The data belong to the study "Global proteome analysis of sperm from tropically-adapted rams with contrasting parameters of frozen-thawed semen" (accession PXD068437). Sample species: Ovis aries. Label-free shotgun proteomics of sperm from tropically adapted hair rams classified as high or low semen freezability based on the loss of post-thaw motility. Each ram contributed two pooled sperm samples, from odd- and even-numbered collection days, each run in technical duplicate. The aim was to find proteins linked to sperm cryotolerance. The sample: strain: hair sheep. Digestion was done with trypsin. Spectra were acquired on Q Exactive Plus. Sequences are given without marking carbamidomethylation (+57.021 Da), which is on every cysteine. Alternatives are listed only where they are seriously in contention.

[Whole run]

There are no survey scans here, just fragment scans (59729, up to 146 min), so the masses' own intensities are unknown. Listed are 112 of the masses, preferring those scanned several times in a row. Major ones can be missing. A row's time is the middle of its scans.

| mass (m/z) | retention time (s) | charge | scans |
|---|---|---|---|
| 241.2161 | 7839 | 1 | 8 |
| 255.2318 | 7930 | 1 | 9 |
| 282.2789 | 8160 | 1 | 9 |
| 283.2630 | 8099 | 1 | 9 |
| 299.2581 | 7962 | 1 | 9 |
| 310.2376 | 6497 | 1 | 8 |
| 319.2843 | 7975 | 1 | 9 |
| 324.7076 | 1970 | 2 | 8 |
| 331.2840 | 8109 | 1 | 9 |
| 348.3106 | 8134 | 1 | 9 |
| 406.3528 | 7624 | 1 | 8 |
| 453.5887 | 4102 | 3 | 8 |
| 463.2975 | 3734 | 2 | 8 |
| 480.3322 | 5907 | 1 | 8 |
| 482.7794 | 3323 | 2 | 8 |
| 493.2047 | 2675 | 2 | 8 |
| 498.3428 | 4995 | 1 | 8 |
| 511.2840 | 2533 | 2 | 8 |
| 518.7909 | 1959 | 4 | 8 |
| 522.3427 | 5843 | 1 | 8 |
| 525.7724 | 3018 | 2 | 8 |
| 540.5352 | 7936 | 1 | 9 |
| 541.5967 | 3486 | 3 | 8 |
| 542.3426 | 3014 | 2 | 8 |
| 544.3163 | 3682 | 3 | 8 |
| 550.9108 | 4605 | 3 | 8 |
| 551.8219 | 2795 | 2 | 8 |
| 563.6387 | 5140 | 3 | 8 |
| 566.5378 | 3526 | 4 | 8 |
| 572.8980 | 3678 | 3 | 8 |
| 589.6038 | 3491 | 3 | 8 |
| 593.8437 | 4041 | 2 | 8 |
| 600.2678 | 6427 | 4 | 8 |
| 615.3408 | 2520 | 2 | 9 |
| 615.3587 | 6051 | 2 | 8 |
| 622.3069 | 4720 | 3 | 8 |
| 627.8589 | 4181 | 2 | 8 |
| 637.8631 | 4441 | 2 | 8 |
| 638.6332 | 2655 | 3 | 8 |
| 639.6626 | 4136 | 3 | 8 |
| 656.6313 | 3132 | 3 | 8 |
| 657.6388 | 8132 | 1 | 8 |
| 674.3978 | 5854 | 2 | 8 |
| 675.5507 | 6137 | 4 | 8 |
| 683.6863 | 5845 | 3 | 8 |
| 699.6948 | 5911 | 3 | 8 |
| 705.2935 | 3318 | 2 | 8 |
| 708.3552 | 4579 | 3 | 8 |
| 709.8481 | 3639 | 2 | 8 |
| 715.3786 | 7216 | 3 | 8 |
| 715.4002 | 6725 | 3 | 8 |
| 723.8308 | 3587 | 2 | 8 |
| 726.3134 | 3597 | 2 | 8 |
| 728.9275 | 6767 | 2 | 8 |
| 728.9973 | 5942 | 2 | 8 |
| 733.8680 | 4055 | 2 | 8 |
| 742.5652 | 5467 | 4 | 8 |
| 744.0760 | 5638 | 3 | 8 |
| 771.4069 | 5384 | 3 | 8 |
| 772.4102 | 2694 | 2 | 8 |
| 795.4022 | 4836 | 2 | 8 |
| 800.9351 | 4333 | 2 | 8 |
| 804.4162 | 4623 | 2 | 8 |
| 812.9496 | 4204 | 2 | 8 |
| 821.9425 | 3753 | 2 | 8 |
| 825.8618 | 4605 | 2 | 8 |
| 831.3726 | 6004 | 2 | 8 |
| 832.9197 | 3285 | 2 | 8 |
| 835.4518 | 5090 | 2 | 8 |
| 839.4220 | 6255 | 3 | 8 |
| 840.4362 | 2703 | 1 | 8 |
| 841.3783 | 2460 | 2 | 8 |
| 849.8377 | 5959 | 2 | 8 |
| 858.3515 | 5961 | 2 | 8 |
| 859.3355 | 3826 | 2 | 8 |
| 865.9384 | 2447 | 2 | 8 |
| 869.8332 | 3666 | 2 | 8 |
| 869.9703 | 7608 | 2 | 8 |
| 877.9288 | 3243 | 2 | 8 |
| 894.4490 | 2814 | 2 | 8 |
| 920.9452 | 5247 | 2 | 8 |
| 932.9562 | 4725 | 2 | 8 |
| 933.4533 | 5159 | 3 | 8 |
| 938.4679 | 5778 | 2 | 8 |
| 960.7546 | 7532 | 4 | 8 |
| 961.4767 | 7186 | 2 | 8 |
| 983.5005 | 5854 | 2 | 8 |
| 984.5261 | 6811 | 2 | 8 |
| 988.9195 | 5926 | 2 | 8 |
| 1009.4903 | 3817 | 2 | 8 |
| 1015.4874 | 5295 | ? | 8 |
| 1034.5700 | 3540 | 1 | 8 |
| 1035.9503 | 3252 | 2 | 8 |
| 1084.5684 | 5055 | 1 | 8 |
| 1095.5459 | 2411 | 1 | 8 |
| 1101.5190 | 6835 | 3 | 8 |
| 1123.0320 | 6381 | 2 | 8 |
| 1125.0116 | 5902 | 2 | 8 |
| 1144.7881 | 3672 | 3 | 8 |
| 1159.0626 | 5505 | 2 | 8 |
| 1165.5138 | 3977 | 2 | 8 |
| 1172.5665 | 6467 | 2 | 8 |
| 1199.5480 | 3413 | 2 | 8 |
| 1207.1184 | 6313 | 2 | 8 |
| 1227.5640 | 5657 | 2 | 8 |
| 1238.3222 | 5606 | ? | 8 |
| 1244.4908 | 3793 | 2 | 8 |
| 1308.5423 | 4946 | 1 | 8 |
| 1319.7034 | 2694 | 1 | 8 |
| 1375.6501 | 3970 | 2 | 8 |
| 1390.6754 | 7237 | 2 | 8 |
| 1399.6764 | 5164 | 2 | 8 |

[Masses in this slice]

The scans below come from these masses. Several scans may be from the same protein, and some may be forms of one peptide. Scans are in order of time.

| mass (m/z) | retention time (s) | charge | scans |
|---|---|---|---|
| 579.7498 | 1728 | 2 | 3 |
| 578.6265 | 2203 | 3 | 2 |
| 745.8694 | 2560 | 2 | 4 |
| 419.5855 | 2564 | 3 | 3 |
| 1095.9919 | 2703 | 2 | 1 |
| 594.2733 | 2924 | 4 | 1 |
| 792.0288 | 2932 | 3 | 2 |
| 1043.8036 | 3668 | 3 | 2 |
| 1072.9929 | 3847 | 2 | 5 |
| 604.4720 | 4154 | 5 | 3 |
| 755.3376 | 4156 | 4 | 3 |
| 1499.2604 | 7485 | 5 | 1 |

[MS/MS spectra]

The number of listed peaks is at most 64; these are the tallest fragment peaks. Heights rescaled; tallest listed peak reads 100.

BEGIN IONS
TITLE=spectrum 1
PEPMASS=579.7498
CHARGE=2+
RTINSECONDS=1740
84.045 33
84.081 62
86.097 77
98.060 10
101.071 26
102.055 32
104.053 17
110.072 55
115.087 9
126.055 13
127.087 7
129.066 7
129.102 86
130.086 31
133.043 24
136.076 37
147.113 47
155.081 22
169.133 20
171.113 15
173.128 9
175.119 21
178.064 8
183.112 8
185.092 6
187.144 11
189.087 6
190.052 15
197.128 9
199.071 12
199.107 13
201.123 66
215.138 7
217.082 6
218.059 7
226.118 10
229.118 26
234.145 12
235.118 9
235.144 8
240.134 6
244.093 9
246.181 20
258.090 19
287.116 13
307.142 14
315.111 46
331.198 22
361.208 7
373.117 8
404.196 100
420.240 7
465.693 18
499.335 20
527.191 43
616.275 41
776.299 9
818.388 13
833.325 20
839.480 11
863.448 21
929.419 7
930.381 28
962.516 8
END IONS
Fragment assignments: 147.113: y1 +K, 307.142: y2 +C, 404.196: y3 +P, 616.275: y5 +PD, 776.299: y6 +C, 833.325: y7 +G, 930.381: y8 +P, 465.693: y8++, 229.118: b2 +VE, 129.102: y1-H2O, 130.086: y1-NH3, 201.123: a2, 315.111: int(PGC), 373.117: int(CPD), 527.191: int(PGCPD), 84.045: imm(E-H2O), 84.081: imm(K-NH3), 102.055: imm(E), 133.043: imm(C(cam))
Call: VEPGCPDPCK
Probability correct: 99%
Other possibilities: none

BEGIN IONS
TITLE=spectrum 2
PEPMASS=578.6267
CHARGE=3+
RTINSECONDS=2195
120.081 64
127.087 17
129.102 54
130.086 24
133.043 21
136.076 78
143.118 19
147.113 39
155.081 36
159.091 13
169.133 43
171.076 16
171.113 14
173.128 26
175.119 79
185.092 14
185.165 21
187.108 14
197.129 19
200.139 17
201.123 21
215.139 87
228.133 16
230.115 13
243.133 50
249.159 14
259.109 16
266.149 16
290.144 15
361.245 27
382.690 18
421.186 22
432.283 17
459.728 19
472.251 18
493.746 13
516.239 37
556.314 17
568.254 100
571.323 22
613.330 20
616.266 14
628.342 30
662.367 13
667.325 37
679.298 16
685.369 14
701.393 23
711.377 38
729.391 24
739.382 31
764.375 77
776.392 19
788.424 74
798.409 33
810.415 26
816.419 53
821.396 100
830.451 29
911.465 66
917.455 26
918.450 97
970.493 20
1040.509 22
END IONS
Fragment assignments: 175.119: y1 +R, 290.144: y2 +D, 421.186: y3 +M, 568.254: y4 +F, 667.325: y5 +V, 764.375: y6 +P, 382.690: y6++, 821.396: y7 +G, 918.450: y8 +P, 459.728: y8++, 472.251: b4, 571.323: b5 +V, 628.342: b6 +G, 729.391: b7 +T, 816.419: b8 +S, 970.493: b10 +PG, 711.377: b7-H2O, 798.409: b8-H2O, 701.393: a7, 788.424: a8, 127.087: int(PG-CO), 155.081: int(PG), 169.133: int(PV-CO), 185.092: int(SP), 197.129: int(PV), 120.081: imm(F)
Call: SREVVGTSPGPVFMDR
Probability correct: 99%
Other possibilities: none

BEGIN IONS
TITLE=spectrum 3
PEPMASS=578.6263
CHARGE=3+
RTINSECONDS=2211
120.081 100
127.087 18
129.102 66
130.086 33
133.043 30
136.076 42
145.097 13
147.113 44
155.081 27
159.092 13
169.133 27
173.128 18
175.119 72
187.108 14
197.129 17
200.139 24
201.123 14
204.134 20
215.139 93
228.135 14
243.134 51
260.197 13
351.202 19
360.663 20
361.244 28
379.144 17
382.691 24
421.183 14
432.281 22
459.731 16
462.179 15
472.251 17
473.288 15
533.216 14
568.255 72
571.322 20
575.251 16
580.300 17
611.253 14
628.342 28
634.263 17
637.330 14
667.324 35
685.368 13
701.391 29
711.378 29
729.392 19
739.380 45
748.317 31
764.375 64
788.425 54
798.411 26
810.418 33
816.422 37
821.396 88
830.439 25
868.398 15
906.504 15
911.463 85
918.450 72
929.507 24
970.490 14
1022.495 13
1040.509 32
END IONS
The same precursor as scan 2 and at about the same time. Recurring here: that scan's y3, y4, y5, y6, y6++, y7, y8 and y8++.
Fragment assignments: 175.119: y1 +R, 421.183: y3 +MD, 568.255: y4 +F, 667.324: y5 +V, 764.375: y6 +P, 382.691: y6++, 821.396: y7 +G, 918.450: y8 +P, 459.731: y8++, 472.251: b4, 571.322: b5 +V, 628.342: b6 +G, 729.392: b7 +T, 816.422: b8 +S, 970.490: b10 +PG, 711.378: b7-H2O, 798.411: b8-H2O, 701.391: a7, 788.425: a8, 351.202: int(PGPV), 120.081: imm(F)
Call: SREVVGTSPGPVFMDR
Probability correct: 99%
Other possibilities: none

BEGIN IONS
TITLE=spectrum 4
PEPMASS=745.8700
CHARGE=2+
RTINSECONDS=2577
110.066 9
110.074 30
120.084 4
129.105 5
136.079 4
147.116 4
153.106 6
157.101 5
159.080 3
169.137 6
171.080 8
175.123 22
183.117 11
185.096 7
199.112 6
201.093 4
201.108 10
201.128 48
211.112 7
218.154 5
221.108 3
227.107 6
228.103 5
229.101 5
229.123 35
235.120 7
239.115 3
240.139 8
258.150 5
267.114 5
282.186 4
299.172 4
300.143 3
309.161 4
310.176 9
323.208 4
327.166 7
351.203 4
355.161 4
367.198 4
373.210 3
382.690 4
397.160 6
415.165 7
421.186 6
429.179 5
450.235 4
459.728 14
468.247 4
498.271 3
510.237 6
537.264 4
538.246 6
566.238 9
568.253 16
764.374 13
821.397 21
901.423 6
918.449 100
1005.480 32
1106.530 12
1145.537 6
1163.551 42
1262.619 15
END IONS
Relative to scan 3, this peptide measures about 243.13 Da lighter. The peaks in common include scan 3's y3, y4, y6, y7, y8 and y8++.
Fragment assignments: 421.186: y3 +MDR, 568.253: y4 +F, 764.374: y6 +PV, 821.397: y7 +G, 918.449: y8 +P, 459.728: y8++, 1005.480: y9 +S, 1106.530: y10 +T, 1163.551: y11 +G, 1262.619: y12 +V, 901.423: y8-NH3, 1145.537: y11-H2O, 310.176: b3-H2O, 367.198: b4-H2O, 468.247: b5-H2O, 351.203: int(PGPV), 498.271: int(PGPVF)
Call: EVVGTSPGPVFMDR
Probability correct: 99%
Other possibilities: none

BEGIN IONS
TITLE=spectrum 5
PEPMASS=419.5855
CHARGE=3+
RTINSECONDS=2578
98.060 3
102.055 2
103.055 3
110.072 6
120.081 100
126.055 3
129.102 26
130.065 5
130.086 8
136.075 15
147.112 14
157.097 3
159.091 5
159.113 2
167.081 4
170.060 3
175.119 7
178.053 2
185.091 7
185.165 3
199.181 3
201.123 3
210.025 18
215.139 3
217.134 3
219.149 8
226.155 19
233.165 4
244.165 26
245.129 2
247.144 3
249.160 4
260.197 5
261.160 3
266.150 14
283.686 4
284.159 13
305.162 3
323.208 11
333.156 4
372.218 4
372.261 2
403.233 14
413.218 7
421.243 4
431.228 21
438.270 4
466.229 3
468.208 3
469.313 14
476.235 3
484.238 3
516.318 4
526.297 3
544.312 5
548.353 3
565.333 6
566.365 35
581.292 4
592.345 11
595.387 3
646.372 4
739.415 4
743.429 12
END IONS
Fragment assignments: 147.112: y1 +K, 244.165: y2 +P, 372.261: y3 +K, 469.313: y4 +P, 566.365: y5 +P, 283.686: y5++, 185.091: b2 +PS, 284.159: b3 +V, 431.228: b4 +F, 544.312: b5 +I, 129.102: y1-H2O, 130.086: y1-NH3, 226.155: y2-H2O, 167.081: b2-H2O, 266.150: b3-H2O, 413.218: b4-H2O, 526.297: b5-H2O, 157.097: a2, 403.233: a4, 516.318: a5, 217.134: int(FP-CO), 219.149: int(VF-CO), 233.165: int(FI-CO), 245.129: int(FP), 247.144: int(VF), 261.160: int(FI), 323.208: int(PPK), 120.081: imm(F)
Call: PSVFIFPPKPK
Probability correct: 99%
Other possibilities: none

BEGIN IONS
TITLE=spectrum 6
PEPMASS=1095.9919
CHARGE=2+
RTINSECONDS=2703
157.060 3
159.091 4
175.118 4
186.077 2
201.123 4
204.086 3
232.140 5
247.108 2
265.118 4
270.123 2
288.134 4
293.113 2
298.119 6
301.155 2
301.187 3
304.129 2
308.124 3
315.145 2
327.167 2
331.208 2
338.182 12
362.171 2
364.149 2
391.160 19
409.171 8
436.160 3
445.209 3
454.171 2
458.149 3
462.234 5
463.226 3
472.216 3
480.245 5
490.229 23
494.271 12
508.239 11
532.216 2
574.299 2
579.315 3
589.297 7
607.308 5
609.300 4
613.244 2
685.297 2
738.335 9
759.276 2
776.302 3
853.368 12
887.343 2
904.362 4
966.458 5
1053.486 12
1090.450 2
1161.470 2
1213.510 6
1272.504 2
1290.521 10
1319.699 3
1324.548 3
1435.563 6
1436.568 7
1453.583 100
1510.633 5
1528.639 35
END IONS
Fragment assignments: no assignments
Call: no peptide assigned

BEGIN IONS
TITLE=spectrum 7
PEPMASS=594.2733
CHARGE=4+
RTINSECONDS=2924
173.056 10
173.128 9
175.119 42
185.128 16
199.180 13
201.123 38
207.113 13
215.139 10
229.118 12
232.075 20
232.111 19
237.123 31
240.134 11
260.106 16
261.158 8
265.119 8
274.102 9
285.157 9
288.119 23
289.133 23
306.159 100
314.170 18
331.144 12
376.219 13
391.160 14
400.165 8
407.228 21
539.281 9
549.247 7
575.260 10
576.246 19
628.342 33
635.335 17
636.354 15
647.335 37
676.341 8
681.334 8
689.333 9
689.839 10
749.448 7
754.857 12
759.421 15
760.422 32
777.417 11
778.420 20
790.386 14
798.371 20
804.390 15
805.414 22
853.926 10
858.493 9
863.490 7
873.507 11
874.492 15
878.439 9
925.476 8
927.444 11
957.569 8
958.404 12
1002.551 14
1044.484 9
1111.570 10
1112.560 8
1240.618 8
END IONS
Fragment assignments: 376.219: y3 +TQK, 539.281: y4 +Y, 676.341: y5 +H, 790.386: y6 +N, 927.444: y7 +H, 1111.570: y9 +AL, 1240.618: y10 +E, 689.333: y11++ +H, 754.857: y12++ +M, 804.390: y13++ +V, 853.926: y14++ +V, 173.056: b2 +GD, 274.102: b3 +T, 689.839: y11++ iso1
Call: GDTYACVVMHEALHNHYTQK
Probability correct: 90%
Other possibilities: none
Probably co-isolated: AIEILGGELGSK/2 at m/z 593.84, with 185.128: b2, 314.170: b3, 647.335: y7, 760.422: y8, 873.507: y9, 1002.551: y10

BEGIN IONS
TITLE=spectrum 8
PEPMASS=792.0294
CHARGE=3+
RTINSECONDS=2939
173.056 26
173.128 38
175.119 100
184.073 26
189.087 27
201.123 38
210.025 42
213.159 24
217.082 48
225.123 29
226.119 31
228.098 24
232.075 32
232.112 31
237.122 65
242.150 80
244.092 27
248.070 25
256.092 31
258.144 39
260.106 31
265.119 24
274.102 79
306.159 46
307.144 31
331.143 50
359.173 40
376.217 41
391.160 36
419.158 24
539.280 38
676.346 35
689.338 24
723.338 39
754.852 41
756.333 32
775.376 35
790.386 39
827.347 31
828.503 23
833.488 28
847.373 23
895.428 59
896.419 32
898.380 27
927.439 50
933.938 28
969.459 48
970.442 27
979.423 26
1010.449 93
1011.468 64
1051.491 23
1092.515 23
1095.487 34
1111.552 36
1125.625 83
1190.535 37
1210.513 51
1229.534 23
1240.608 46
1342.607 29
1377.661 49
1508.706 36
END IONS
The same neutral mass as scan 7, in a different charge state and at about the same time. Recurring here: that scan's y4, y5, y6, y7, y9, y10, y11++ and y12++.
Fragment assignments: 376.217: y3 +TQK, 539.280: y4 +Y, 676.346: y5 +H, 790.386: y6 +N, 927.439: y7 +H, 1111.552: y9 +AL, 1240.608: y10 +E, 1377.661: y11 +H, 689.338: y11++, 1508.706: y12 +M, 754.852: y12++, 933.938: y15++ +CVV, 969.459: y16++ +A, 173.056: b2 +GD, 274.102: b3 +T, 258.144: y2-NH3, 1092.515: y18-H2O++, 256.092: b3-H2O, 419.158: b4-H2O, 331.143: int(ACV), 359.173: int(CVV)
Call: GDTYACVVMHEALHNHYTQK
Probability correct: 99%
Other possibilities: none

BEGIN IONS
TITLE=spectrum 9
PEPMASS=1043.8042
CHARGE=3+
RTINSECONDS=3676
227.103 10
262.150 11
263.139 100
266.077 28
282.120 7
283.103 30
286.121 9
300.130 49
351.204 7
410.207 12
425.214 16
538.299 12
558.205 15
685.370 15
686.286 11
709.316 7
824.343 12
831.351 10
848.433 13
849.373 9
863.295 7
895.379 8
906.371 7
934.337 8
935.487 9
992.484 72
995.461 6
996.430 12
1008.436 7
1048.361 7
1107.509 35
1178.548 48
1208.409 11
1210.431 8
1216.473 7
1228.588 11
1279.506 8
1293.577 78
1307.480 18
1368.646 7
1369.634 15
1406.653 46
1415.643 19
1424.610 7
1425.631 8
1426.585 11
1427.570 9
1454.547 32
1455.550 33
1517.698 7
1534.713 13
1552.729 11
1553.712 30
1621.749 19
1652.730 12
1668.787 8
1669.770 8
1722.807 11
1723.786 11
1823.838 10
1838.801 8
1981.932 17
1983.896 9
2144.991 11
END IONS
Fragment assignments: 262.150: y2 +SR, 425.214: y3 +Y, 538.299: y4 +L, 685.370: y5 +F, 848.433: y6 +Y, 992.484: y8 +GS, 1107.509: y9 +D, 1178.548: y10 +A, 1293.577: y11 +D, 1406.653: y12 +L, 1534.713: y13 +Q, 1621.749: y14 +S, 1722.807: y15 +T, 1823.838: y16 +T, 1981.932: y18 +GT, 2144.991: y19 +Y, 1415.643: y25++, 300.130: b3 +NGQ, 1517.698: y13-NH3, 282.120: b3-H2O, 283.103: b3-NH3, 1425.631: b26-H2O++, 227.103: int(PE), 558.205: int(PESED)
Call: NGQPESEDKYGTTTSQLDADGSYFLYSR
Probability correct: 99%
Other possibilities: none

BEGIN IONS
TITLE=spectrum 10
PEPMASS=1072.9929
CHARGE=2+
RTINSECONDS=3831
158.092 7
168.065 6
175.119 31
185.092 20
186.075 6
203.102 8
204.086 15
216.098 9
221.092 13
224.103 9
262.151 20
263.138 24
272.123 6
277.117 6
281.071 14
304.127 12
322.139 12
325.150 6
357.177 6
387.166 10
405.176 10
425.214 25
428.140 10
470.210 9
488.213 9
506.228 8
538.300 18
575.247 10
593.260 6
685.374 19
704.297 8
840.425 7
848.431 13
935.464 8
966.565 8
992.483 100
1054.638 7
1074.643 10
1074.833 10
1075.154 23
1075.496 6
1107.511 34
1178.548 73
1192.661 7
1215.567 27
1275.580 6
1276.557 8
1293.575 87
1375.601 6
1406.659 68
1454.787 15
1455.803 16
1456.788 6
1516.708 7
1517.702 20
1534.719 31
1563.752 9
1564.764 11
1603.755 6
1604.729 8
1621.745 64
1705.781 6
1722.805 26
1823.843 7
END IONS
Against scan 9, the neutral mass is about 984.42 Da lighter. The peaks in common include scan 9's y9, y10, y11, y12, y13, y14, y15 and y16.
Fragment assignments: 175.119: y1 +R, 262.151: y2 +S, 425.214: y3 +Y, 538.300: y4 +L, 685.374: y5 +F, 848.431: y6 +Y, 935.464: y7 +S, 992.483: y8 +G, 1107.511: y9 +D, 1178.548: y10 +A, 1293.575: y11 +D, 1406.659: y12 +L, 1534.719: y13 +Q, 1621.745: y14 +S, 1722.805: y15 +T, 1823.843: y16 +T, 221.092: b2 +YG, 322.139: b3 +T, 158.092: y1-NH3, 1276.557: y11-NH3, 1516.708: y13-H2O, 1517.702: y13-NH3, 1604.729: y14-NH3, 1705.781: y15-NH3, 304.127: b3-H2O, 405.176: b4-H2O, 506.228: b5-H2O, 593.260: b6-H2O, 185.092: int(TT-H2O), 203.102: int(TT), 216.098: int(SQ), 357.177: int(QLD)
Call: YGTTTSQLDADGSYFLYSR
Probability correct: 99%
Other possibilities: none

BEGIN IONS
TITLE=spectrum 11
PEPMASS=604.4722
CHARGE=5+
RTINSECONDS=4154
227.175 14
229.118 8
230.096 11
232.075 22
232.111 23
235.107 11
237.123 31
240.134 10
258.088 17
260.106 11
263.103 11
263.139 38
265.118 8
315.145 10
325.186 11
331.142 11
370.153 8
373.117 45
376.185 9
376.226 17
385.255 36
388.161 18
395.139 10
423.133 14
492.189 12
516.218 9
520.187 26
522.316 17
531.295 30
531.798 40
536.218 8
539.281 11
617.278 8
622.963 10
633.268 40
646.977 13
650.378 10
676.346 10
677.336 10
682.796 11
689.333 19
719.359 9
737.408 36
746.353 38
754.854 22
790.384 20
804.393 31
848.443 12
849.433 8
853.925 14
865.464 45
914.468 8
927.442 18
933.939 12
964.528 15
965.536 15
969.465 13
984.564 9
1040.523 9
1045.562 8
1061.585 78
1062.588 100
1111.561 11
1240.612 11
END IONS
Against scan 8, this peptide measures about 644.26 Da heavier. Shared peaks include that scan's y6, y7, y9, y10, y11++, y12++, y15++ and y16++.
Fragment assignments: 539.281: y4, 676.346: y5 +H, 790.384: y6 +N, 927.442: y7 +H, 1040.523: y8 +L, 1111.561: y9 +A, 1240.612: y10 +E, 689.333: y11++ +H, 754.854: y12++ +M, 804.393: y13++ +V, 853.925: y14++ +V, 933.939: y15++ +C, 622.963: y15+++, 969.465: y16++ +A, 388.161: b3 +NSW, 516.218: b4 +Q, 746.353: y12-NH3++, 370.153: b3-H2O, 331.142: int(ACV), 395.139: int(YAC)
Call: NSWQEGDTYACVVMHEALHNHYTQK
Probability correct: 99%
Other possibilities: none

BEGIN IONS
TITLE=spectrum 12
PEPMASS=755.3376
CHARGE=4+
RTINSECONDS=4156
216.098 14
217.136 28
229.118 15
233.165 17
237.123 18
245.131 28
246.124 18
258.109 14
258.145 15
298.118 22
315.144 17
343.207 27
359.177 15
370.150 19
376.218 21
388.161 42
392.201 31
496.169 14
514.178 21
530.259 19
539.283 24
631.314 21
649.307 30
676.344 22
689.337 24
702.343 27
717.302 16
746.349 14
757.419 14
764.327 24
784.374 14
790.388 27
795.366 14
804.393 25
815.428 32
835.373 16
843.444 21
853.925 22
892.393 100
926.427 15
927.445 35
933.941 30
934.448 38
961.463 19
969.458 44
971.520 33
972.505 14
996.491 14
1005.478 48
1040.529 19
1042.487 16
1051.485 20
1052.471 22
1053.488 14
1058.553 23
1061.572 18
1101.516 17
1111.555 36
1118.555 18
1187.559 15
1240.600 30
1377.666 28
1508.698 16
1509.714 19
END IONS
The same neutral mass as scan 11, in a different charge state and at about the same time. Shared peaks include scan 11's y8, y9, y10, y11++, y13++, y14++, y15++ and y16++.
Fragment assignments: 376.218: y3 +TQK, 539.283: y4 +Y, 676.344: y5 +H, 790.388: y6 +N, 927.445: y7 +H, 1040.529: y8 +L, 1111.555: y9 +A, 1240.600: y10 +E, 1377.666: y11 +H, 689.337: y11++, 1508.698: y12 +M, 804.393: y13++ +V, 853.925: y14++ +V, 933.941: y15++ +C, 969.458: y16++ +A, 1101.516: y18++ +TY, 388.161: b3 +NSW, 258.145: y2-NH3, 746.349: y12-NH3++, 1042.487: y17-NH3++, 370.150: b3-H2O, 359.177: int(CVV), 934.448: y15++ iso1
Call: NSWQEGDTYACVVMHEALHNHYTQK
Probability correct: 99%
Other possibilities: none
Probably co-isolated: NTNCGGILNEESGVIATYYGK/3 at m/z 754.02, with 216.098: b2, 530.259: y4, 702.343: y6, 717.302: b7, 815.428: y7, 971.520: y9, 1058.553: y10

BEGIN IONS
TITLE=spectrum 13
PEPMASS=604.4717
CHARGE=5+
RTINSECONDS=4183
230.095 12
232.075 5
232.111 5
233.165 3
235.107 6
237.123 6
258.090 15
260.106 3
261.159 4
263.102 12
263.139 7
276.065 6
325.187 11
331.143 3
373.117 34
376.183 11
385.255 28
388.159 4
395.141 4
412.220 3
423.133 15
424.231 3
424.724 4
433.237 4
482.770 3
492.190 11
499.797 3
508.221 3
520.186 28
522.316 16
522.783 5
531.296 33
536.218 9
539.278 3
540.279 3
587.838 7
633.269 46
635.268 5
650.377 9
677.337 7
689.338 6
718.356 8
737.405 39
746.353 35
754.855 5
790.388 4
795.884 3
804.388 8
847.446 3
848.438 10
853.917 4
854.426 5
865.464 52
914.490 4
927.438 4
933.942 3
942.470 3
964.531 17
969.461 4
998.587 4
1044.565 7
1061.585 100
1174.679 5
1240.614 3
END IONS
Same neutral mass as scan 12, at another charge and at about the same time. Recurring here: that scan's y6, y7, y10, y11++, y13++, y14++, y15++ and y16++.
Fragment assignments: 539.278: y4, 790.388: y6 +NH, 927.438: y7 +H, 1240.614: y10 +EAL, 689.338: y11++ +H, 754.855: y12++ +M, 804.388: y13++ +V, 853.917: y14++ +V, 933.942: y15++ +C, 969.461: y16++ +A, 388.159: b3 +NSW, 746.353: y12-NH3++, 795.884: y13-NH3++, 854.426: y14++ iso1
Call: NSWQEGDTYACVVMHEALHNHYTQK
Probability correct: 90%
Other possibilities: none

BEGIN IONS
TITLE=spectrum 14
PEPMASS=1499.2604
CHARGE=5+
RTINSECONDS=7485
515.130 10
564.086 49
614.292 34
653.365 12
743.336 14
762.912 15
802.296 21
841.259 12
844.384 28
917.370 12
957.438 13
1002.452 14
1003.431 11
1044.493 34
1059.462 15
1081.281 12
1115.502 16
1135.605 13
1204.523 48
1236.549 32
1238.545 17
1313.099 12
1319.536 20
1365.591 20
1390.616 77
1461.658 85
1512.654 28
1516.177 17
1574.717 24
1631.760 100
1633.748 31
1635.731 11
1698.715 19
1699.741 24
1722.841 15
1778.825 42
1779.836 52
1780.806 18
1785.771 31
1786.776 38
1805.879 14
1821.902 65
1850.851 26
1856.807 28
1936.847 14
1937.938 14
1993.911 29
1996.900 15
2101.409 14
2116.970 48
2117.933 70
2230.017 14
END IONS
Fragment assignments: no assignments
Call: not identified

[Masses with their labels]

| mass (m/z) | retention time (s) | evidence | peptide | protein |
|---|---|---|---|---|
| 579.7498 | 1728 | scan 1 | VEPGCPDPCK | Uncharacterized protein (A0AC11DIZ4) |
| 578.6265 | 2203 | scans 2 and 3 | SREVVGTSPGPVFMDR | Uncharacterized protein (A0A6P7E215) |
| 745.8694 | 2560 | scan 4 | EVVGTSPGPVFMDR | Uncharacterized protein (A0A6P7E215) |
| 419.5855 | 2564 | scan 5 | PSVFIFPPKPK | Uncharacterized protein (A0AC11DIZ4) |
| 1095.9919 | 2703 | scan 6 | no label | - |
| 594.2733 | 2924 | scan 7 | GDTYACVVMHEALHNHYTQK | Uncharacterized protein (A0AC11DIZ4) |
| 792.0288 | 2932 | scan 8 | GDTYACVVMHEALHNHYTQK | Uncharacterized protein (A0AC11DIZ4) |
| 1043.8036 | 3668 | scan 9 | NGQPESEDKYGTTTSQLDADGSYFLYSR | Uncharacterized protein (A0AC11DIZ4) |
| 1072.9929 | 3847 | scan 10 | YGTTTSQLDADGSYFLYSR | Uncharacterized protein (A0AC11DIZ4) |
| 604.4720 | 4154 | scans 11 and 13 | NSWQEGDTYACVVMHEALHNHYTQK | Uncharacterized protein (A0AC11DIZ4) |
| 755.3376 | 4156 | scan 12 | NSWQEGDTYACVVMHEALHNHYTQK | Uncharacterized protein (A0AC11DIZ4) |
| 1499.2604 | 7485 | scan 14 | no label | - |

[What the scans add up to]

- Scans 1, 5, 7, 8, 9, 10, 11, 12 and 13: 6 peptides of Uncharacterized protein (A0AC11DIZ4). These scans cover residues 66-75, 88-98, 234-261 and 267-291 of its 624 residues.
- Scans 2, 3 and 4: 2 peptides of Uncharacterized protein (JEQ12_016259, A0A6P7E215). These scans cover residues 75-90 of its 116 residues.